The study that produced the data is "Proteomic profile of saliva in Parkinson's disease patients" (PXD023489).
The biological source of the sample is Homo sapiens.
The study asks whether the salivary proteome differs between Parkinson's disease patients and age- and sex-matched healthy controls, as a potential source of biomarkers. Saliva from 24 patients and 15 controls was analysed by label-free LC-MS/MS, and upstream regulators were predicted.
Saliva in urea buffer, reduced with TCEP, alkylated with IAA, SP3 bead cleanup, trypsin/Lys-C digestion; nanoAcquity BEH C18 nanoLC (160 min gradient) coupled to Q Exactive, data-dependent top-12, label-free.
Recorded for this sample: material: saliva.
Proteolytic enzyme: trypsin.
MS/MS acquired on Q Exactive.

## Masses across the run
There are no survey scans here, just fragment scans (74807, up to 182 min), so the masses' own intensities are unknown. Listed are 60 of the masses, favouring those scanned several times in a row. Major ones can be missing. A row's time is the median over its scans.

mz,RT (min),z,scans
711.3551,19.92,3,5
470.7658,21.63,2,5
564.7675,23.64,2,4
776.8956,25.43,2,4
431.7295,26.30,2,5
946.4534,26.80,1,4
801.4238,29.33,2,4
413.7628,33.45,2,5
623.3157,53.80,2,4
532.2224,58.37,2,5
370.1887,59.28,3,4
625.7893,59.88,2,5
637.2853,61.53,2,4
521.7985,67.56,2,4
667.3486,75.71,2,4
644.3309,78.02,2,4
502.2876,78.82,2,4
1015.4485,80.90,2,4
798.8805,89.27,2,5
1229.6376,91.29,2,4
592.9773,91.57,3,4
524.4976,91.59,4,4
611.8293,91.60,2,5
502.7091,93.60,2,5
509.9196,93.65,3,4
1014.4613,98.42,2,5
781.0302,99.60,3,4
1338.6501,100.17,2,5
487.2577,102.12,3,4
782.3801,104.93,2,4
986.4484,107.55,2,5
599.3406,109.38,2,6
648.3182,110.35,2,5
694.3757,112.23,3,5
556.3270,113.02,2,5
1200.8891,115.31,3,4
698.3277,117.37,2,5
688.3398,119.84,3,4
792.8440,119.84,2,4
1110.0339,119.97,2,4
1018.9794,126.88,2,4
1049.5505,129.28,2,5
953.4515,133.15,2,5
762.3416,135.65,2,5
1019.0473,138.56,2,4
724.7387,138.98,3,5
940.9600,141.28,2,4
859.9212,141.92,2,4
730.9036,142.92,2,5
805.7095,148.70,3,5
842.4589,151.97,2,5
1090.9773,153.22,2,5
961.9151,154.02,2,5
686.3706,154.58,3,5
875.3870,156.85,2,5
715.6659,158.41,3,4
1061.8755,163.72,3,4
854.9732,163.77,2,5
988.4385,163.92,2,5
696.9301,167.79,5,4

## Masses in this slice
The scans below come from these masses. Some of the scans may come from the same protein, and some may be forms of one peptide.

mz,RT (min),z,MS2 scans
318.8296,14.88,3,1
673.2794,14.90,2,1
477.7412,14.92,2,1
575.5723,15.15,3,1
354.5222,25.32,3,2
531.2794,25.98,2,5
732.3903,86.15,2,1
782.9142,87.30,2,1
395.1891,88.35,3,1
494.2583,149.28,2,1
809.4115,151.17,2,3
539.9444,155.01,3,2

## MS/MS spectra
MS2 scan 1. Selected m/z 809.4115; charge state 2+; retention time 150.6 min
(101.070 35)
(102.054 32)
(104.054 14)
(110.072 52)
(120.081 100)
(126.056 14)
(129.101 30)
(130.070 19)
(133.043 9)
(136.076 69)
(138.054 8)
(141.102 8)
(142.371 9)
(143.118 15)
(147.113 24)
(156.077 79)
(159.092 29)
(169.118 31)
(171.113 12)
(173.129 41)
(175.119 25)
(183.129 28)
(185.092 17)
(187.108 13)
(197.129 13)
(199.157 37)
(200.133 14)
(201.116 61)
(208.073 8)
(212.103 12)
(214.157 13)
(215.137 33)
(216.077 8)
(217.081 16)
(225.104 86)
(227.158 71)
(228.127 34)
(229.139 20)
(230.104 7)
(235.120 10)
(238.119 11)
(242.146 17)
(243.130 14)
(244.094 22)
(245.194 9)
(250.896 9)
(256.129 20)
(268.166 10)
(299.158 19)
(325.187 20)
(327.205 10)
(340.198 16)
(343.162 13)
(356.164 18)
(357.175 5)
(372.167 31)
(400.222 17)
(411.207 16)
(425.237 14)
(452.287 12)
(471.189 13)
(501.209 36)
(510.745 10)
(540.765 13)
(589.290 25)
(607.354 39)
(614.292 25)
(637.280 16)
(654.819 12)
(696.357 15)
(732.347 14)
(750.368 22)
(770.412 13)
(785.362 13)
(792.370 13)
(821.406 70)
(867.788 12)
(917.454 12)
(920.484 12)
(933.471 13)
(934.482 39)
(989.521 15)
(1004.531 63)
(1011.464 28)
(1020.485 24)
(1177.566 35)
Best hit: SHFELPHYPGLLAH (prob. 99%)
Peak labels: 156.077: y1, 340.198: y3, 607.354: y6, 770.412: y7, 1004.531: y9, 372.167: b3, 501.209: b4, 614.292: b5, 1011.464: b8, 696.357: b12^2, 268.166: internal PGL, 452.287: internal PGLLA, 102.054: imm. E, 110.072: imm. H, 120.081: imm. F, 136.076: imm. Y

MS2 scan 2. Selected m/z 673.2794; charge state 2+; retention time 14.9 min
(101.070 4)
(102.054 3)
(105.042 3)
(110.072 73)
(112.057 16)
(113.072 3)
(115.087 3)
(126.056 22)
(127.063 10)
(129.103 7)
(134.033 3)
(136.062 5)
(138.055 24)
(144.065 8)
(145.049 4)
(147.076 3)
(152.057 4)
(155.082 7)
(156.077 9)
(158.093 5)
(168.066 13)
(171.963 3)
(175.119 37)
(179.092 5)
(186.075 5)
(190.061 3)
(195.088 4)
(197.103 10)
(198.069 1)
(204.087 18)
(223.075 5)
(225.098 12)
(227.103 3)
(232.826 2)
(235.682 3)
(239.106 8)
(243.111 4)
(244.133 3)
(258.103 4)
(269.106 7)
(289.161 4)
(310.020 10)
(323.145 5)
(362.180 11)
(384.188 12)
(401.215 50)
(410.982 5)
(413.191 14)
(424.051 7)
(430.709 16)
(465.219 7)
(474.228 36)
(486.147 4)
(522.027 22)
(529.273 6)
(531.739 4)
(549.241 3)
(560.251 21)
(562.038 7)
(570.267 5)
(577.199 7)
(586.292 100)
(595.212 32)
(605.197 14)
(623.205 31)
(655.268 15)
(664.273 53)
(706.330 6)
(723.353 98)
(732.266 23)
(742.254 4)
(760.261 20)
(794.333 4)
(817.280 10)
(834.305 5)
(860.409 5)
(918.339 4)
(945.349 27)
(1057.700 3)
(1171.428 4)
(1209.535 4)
Best hit: [Gln->pyro-Glu]-QDGDSHHGQPER (prob. 99%)
Peak labels: 175.119: y1, 401.215: y3, 529.273: y4, 586.292: y5, 723.353: y6, 362.180: y6^2, 860.409: y7, 430.709: y7^2, 474.228: y8^2, 531.739: y9^2, 560.251: y10^2, 486.147: b5, 623.205: b6, 760.261: b7, 817.280: b8, 945.349: b9, 1171.428: b11, 158.093: y1-17, 384.188: y3-17, 706.330: y6-17, 465.219: y8-18^2, 605.197: b6-18, 742.254: b7-18, 595.212: a6, 732.266: a7, 664.273: parent-18^2, 195.088: internal HG, 197.103: internal SH-28, 225.098: internal SH, 227.103: internal PE, 323.145: internal HGQ, 101.070: imm. Q, 102.054: imm. E, 110.072: imm. H

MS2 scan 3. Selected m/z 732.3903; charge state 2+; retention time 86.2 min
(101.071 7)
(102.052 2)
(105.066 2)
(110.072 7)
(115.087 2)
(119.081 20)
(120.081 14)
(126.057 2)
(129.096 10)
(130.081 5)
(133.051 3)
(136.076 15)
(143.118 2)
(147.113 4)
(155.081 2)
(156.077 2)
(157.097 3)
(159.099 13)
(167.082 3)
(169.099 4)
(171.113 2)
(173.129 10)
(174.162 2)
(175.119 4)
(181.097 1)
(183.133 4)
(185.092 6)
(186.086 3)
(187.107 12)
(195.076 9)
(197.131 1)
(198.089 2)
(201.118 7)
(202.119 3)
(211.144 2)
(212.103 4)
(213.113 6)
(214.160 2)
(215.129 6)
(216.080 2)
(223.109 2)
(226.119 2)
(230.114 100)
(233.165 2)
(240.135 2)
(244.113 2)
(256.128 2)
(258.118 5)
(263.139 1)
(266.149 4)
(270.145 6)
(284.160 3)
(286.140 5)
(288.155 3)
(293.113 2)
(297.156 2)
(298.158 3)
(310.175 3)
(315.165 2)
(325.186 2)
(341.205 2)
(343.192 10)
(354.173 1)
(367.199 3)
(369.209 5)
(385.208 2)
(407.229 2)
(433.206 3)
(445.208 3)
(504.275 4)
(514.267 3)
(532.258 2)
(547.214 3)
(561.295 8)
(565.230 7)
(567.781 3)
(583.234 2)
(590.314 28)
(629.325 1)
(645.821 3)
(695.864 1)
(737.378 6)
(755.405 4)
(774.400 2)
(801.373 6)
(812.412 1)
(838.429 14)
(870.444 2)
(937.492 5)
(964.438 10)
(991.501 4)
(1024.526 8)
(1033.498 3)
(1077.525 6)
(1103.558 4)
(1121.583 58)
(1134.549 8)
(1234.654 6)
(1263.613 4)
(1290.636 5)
Best hit: TQIPSVTFPSASTK (prob. 99%)
Peak labels: 147.113: y1, 590.314: y6, 737.378: y7, 838.429: y8, 937.492: y9, 1024.526: y10, 1121.583: y11, 561.295: y11^2, 1234.654: y12, 230.114: b2, 343.192: b3, 1103.558: y11-18, 212.103: b2-18, 325.186: b3-18, 202.119: a2, 157.097: internal PS-28, 167.082: internal PS-18, 169.099: internal SV-18, 185.092: internal PS, 187.107: internal SV, 211.144: internal IP, 256.128: internal PSA, 266.149: internal PSV-18, 270.145: internal SVT-18, 284.160: internal PSV, 288.155: internal SVT, 385.208: internal PSVT, 433.206: internal TFPS, 629.325: internal PSVTFP, 101.071: imm. Q, 120.081: imm. F

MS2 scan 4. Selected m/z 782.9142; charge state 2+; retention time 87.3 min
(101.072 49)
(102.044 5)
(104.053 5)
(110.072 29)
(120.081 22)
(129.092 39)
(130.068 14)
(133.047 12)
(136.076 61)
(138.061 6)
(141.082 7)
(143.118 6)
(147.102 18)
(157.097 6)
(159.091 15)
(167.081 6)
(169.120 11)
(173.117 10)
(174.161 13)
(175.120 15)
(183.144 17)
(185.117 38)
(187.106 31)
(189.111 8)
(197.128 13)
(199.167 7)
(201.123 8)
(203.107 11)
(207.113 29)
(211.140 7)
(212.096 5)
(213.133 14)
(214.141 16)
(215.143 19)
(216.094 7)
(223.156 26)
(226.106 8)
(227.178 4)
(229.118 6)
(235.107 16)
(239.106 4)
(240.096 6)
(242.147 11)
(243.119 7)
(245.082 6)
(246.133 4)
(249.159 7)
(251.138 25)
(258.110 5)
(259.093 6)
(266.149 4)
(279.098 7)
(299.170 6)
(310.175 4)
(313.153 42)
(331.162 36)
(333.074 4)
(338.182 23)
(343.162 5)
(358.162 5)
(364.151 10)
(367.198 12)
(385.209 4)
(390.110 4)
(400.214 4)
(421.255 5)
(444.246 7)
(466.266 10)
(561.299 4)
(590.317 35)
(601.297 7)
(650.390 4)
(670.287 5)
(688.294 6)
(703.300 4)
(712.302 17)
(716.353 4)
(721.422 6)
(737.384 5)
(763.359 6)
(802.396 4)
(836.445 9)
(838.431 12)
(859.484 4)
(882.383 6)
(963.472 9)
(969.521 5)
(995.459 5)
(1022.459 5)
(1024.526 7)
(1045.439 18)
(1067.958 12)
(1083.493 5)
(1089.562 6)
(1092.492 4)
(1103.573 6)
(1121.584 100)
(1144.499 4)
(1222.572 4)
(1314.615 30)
Relative to scan 3, the neutral mass is about 101.05 Da heavier. Shared peaks include that scan's y6, y7, y8, y10, y11 and y11^2. Moved by the same mass: that scan's b2 to 331.162 (b3 here), b3 to 444.246 (b4 here).
Best hit: TTQIPSVTFPSASTK (prob. 90%)
Peak labels: 590.317: y6, 737.384: y7, 838.431: y8, 1024.526: y10, 1121.584: y11, 561.299: y11^2, 331.162: b3, 444.246: b4, 1103.573: y11-18, 313.153: b3-18, 343.162: internal PSAS, 385.209: internal PSVT, 101.072: imm. Q, 120.081: imm. F

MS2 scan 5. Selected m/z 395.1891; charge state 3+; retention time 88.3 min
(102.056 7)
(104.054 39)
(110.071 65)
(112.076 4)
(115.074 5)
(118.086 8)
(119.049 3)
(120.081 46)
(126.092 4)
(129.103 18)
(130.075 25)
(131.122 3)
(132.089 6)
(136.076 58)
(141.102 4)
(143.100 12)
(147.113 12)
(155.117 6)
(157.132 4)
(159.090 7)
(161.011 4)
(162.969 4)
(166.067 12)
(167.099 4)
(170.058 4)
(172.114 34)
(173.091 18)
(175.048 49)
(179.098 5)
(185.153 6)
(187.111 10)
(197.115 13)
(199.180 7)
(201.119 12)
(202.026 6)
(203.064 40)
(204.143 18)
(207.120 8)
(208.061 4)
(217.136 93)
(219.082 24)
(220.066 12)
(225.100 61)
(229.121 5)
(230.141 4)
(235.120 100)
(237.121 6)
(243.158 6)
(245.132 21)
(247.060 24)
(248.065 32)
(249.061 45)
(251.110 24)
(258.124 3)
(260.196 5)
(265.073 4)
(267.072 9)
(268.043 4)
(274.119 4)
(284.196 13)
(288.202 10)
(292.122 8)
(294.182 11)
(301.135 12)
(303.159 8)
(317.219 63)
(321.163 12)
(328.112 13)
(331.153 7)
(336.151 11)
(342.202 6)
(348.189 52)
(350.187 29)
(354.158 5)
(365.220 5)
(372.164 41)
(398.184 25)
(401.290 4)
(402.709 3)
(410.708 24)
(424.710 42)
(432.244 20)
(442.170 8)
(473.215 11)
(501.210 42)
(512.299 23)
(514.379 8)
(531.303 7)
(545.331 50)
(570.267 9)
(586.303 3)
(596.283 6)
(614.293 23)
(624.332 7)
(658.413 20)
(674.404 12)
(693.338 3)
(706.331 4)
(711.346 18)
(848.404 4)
Against scan 1, the neutral mass is about 434.26 Da lighter. Recurring here: scan 1's b3, b4 and b5. Shifted by that mass: that scan's y6 to 173.091 (y2 here), y7 to 336.151 (y3 here), y9 to 570.267 (y5 here).
Best hit: SHFELPHYPG (prob. 99%)
Peak labels: 173.091: y2, 336.151: y3, 473.215: y4, 570.267: y5, 225.100: b2, 372.164: b3, 501.210: b4, 251.110: b4^2, 614.293: b5, 711.346: b6, 848.404: b7, 424.710: b7^2, 354.158: b3-18, 596.283: b5-18, 693.338: b6-18, 398.184: internal PHY, 102.056: imm. E, 110.071: imm. H, 120.081: imm. F, 136.076: imm. Y

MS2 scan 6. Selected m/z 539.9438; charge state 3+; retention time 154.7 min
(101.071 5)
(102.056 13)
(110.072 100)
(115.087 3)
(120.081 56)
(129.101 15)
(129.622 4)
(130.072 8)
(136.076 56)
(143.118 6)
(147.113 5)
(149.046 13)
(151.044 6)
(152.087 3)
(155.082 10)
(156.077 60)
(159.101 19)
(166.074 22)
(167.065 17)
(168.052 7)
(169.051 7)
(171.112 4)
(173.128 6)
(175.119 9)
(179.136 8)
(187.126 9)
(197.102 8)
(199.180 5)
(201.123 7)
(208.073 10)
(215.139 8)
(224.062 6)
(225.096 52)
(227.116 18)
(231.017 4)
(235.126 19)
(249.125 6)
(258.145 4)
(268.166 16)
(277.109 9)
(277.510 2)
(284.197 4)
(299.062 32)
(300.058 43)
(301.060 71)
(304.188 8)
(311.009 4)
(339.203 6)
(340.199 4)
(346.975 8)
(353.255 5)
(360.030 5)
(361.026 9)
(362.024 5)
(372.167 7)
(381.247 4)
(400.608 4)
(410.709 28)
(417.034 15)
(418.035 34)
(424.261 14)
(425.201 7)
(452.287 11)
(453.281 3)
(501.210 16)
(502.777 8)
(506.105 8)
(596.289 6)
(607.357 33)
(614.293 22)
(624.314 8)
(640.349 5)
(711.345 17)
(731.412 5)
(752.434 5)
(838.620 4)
Same neutral mass as scan 1, at another charge, but 4 min later. The peaks in common include scan 1's b3, b4, b5, y1, y3 and y6.
Best hit: SHFELPHYPGLLAH (prob. 99%)
Peak labels: 156.077: y1, 227.116: y2, 340.199: y3, 453.281: y4, 607.357: y6, 502.777: y9^2, 225.096: b2, 372.167: b3, 501.210: b4, 614.293: b5, 711.345: b6, 596.289: b5-18, 197.102: a2, 143.118: internal GL-28, 155.082: internal PG, 171.112: internal GL, 268.166: internal PGL, 284.197: internal GLL, 452.287: internal PGLLA, 102.056: imm. E, 110.072: imm. H, 120.081: imm. F, 136.076: imm. Y

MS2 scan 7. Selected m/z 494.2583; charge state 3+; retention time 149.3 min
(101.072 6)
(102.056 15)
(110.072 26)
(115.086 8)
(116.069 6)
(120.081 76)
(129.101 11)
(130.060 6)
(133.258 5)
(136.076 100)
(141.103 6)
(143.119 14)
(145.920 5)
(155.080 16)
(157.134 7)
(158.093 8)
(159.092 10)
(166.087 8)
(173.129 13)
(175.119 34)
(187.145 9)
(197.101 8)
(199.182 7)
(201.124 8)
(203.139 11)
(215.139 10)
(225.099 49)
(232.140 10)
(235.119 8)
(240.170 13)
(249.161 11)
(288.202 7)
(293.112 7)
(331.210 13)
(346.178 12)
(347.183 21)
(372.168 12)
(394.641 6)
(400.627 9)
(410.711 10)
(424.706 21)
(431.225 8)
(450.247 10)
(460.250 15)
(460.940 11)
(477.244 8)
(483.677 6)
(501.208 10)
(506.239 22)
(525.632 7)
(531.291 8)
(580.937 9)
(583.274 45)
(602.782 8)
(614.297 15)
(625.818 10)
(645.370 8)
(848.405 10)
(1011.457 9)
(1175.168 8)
Compared with scan 1, the neutral mass is about 137.06 Da lighter. Shared peaks include scan 1's b3, b4 and b5. Shifted by that mass: scan 1's y3 to 203.139 (y2 here).
Best hit: SHFELPHYPGLLA (prob. 99%)
Peak labels: 203.139: y2, 225.099: b2, 372.168: b3, 501.208: b4, 614.297: b5, 848.405: b7, 424.706: b7^2, 506.239: b8^2, 583.274: b10^2, 197.101: a2, 235.119: internal PH, 477.244: internal ELPH, 102.056: imm. E, 110.072: imm. H, 120.081: imm. F, 136.076: imm. Y

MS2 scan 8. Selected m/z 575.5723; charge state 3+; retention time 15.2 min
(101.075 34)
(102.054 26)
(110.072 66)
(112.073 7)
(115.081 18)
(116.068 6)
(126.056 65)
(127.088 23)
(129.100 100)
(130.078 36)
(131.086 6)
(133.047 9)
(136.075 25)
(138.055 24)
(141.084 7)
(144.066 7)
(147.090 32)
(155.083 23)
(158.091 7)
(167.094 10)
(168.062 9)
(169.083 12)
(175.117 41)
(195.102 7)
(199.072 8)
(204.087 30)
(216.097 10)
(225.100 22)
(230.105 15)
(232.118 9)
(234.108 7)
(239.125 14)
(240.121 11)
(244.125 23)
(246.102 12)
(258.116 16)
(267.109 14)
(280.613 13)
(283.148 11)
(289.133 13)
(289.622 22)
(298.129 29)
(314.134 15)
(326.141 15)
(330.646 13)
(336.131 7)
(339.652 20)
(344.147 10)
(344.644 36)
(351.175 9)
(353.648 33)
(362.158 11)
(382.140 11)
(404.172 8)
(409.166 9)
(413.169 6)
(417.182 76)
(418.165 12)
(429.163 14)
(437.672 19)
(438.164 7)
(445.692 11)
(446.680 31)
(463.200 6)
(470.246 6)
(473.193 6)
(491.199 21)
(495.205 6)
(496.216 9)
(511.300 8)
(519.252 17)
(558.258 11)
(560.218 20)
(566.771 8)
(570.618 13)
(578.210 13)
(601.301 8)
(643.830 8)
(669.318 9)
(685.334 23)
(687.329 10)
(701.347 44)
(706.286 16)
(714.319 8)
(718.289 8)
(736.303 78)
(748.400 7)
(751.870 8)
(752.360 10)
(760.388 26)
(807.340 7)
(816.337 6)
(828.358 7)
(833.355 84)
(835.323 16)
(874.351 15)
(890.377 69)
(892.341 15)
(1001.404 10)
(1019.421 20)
Best hit: HSHESQEGPC[Carbamidomethyl]GTQDR (prob. 99%)
Peak labels: 175.117: y1, 519.252: y4, 736.303: y6, 833.355: y7, 417.182: y7^2, 890.377: y8, 445.692: y8^2, 1019.421: y9, 225.100: b2, 362.158: b3, 491.199: b4, 246.102: b4^2, 289.622: b5^2, 706.286: b6, 353.648: b6^2, 835.323: b7, 418.165: b7^2, 892.341: b8, 446.680: b8^2, 495.205: b9^2, 718.289: b13^2, 158.091: y1-17, 558.258: y5-18, 816.337: y7-17, 1001.404: y9-18, 344.147: b3-18, 473.193: b4-18, 560.218: b5-18, 280.613: b5-18^2, 344.644: b6-18^2, 409.166: b7-18^2, 874.351: b8-18, 437.672: b8-18^2, 438.164: b8-17^2, 807.340: a7, 127.088: internal GP-28, 155.083: internal GP, 216.097: internal SQ, 267.109: internal HE, 102.054: imm. E, 110.072: imm. H

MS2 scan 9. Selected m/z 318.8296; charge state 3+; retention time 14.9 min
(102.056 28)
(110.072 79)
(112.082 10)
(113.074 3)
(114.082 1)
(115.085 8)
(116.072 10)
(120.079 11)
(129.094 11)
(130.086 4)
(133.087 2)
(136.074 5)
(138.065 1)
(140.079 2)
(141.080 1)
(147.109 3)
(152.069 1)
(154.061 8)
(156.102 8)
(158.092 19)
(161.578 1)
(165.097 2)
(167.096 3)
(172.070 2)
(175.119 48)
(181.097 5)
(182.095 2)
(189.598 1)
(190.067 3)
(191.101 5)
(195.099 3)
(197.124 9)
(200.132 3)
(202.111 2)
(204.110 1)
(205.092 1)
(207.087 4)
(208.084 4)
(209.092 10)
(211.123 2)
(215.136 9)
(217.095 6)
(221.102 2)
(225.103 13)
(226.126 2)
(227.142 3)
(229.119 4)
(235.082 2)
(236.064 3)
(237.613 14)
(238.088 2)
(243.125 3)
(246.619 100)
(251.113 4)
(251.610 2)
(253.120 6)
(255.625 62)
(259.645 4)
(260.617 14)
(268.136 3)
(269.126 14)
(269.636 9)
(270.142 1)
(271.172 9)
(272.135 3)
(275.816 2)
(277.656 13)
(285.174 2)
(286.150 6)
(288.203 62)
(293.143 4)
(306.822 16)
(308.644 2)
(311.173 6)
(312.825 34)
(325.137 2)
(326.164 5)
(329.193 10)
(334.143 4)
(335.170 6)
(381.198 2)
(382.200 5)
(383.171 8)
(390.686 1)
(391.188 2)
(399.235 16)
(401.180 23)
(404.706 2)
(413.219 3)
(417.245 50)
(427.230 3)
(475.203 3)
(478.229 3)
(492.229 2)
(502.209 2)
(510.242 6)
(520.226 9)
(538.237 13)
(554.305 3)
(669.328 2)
Best hit: ERDHELR (prob. 99%)
Peak labels: 175.119: y1, 288.203: y2, 417.245: y3, 554.305: y4, 277.656: y4^2, 669.328: y5, 335.170: y5^2, 413.219: y6^2, 275.816: y6^3, 286.150: b2, 401.180: b3, 538.237: b4, 334.143: b5^2, 390.686: b6^2, 158.092: y1-17, 399.235: y3-18, 326.164: y5-18^2, 404.706: y6-17^2, 269.126: b2-17, 383.171: b3-18, 520.226: b4-18, 260.617: b4-18^2, 325.137: b5-18^2, 102.056: a1, 510.242: a4, 312.825: parent-18^3, 272.135: internal RD, 110.072: imm. H

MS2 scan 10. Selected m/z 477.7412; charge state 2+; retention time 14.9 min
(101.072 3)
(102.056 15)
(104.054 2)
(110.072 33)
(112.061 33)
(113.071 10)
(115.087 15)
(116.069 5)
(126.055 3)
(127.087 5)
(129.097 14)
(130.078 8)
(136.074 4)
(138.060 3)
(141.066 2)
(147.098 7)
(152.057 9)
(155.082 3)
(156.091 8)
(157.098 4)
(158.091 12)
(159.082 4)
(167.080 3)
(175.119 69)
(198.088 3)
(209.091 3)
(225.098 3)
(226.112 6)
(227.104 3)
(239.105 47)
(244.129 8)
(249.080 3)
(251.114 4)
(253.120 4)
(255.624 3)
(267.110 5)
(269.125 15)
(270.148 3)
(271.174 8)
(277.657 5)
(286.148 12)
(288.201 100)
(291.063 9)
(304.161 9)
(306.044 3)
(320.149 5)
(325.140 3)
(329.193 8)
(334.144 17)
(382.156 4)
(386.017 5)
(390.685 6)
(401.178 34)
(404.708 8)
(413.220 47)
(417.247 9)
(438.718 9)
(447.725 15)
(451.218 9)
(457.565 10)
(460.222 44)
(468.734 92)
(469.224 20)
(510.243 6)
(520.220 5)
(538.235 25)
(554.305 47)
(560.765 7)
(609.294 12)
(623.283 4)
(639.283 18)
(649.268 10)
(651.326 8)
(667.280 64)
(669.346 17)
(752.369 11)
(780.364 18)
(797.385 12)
The same neutral mass as scan 9, in a different charge state and at about the same time. Recurring here: that scan's b5^2, b6^2, y1, y2, y3, y4, y4^2 and y6^2.
Best hit: ERDHELR (prob. 99%)
Peak labels: 175.119: y1, 288.201: y2, 417.247: y3, 554.305: y4, 277.657: y4^2, 413.220: y6^2, 286.148: b2, 401.178: b3, 538.235: b4, 667.280: b5, 334.144: b5^2, 780.364: b6, 390.685: b6^2, 158.091: y1-17, 271.174: y2-17, 651.326: y5-18, 404.708: y6-17^2, 269.125: b2-17, 649.268: b5-18, 325.140: b5-18^2, 102.056: a1, 510.243: a4, 639.283: a5, 752.369: a6, 468.734: parent-18^2, 469.224: parent-17^2, 267.110: internal HE, 110.072: imm. H

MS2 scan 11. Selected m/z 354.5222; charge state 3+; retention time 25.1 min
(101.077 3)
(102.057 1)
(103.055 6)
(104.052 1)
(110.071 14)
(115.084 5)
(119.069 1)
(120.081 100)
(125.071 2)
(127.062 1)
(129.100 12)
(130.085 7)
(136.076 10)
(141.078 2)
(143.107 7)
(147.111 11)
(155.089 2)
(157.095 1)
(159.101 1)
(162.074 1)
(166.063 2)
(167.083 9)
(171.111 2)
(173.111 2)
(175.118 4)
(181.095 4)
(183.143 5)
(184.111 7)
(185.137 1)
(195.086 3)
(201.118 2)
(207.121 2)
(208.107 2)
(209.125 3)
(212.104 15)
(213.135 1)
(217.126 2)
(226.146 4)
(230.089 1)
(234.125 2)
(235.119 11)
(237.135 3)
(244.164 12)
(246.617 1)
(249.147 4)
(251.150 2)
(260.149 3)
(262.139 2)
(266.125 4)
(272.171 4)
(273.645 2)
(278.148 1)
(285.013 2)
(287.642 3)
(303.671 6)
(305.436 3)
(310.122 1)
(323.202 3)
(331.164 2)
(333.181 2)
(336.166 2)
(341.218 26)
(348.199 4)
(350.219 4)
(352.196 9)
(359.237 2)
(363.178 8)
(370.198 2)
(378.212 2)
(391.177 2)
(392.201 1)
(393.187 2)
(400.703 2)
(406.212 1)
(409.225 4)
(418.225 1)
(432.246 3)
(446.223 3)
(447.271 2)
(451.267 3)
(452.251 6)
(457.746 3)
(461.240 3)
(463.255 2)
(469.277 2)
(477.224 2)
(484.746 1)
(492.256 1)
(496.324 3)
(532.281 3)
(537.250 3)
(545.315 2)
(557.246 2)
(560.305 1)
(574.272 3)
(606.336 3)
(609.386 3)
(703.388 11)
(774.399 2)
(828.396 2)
Best hit: FPNPHQPPK (prob. 99%)
Peak labels: 147.111: y1, 244.164: y2, 341.218: y3, 171.111: y3^2, 469.277: y4, 606.336: y5, 303.671: y5^2, 703.388: y6, 352.196: y6^2, 409.225: y7^2, 457.746: y8^2, 130.085: y1-17, 451.267: y4-18, 452.251: y4-17, 212.104: internal PN, 235.119: internal PH, 266.125: internal HQ, 363.178: internal PHQ, 477.224: internal NPHQ, 574.272: internal PNPHQ, 110.071: imm. H, 120.081: imm. F

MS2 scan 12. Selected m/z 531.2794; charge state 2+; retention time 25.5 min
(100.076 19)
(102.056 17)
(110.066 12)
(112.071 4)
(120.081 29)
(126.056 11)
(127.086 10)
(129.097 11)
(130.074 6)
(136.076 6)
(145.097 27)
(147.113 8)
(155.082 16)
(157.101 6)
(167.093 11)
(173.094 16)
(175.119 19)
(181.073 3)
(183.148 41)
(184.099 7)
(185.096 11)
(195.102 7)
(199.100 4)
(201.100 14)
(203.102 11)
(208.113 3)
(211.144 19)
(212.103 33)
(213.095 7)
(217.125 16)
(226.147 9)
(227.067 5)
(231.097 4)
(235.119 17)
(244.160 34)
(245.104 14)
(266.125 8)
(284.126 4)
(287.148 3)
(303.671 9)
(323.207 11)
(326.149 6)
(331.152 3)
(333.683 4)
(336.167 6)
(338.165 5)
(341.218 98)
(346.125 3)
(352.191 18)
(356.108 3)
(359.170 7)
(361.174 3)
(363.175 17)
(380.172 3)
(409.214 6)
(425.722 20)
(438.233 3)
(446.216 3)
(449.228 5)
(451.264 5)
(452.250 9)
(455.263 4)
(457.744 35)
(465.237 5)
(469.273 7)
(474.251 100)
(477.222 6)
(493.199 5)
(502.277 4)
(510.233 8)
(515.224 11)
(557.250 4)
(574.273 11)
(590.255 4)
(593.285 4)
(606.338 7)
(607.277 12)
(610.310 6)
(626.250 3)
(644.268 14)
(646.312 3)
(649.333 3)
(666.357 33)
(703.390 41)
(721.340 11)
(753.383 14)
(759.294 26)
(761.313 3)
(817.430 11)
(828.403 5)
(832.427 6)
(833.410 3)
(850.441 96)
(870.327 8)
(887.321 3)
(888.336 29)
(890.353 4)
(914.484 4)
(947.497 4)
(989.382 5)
The same neutral mass as scan 11, at another charge and at about the same time. The peaks in common include that scan's y1, y3, y4, y5, y5^2, y6, y7^2 and y8^2.
Best hit: FPNPHQPPK (prob. 99%)
Peak labels: 147.113: y1, 341.218: y3, 469.273: y4, 606.338: y5, 303.671: y5^2, 703.390: y6, 817.430: y7, 409.214: y7^2, 914.484: y8, 457.744: y8^2, 359.170: b3, 593.285: b5, 721.340: b6, 361.174: b6^2, 323.207: y3-18, 451.264: y4-18, 452.250: y4-17, 449.228: b8-18^2, 363.175: internal PHQ, 446.216: internal PNPH, 477.222: internal NPHQ, 574.273: internal PNPHQ, 120.081: imm. F

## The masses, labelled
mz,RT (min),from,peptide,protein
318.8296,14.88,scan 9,ERDHELR,MUC7
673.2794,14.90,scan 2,[Gln->pyro-Glu]-QDGDSHHGQPER,RPTN
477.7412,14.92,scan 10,ERDHELR,MUC7
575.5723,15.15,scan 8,HSHESQEGPC[Carbamidomethyl]GTQDR,RPTN
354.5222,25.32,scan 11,FPNPHQPPK,MUC7
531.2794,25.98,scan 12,FPNPHQPPK,MUC7
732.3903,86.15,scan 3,TQIPSVTFPSASTK,MUC7
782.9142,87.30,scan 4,TTQIPSVTFPSASTK,MUC7
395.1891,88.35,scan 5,SHFELPHYPG,MUC7
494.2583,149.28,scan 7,SHFELPHYPGLLA,MUC7
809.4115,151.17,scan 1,SHFELPHYPGLLAH,MUC7
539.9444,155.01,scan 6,SHFELPHYPGLLAH,MUC7

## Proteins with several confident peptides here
- Scans 1, 3, 4, 5, 6, 7, 9, 10, 11 and 12: 7 peptides of Mucin-7 (MUC7, Q8TAX7). These scans cover residues 24-30, 41-54, 84-92 and 108-122 of its 377 residues.
- Scans 2 and 8: 2 peptides of Repetin (RPTN, Q6XPR3). These scans cover residues 140-151 and 717-731 of its 784 residues.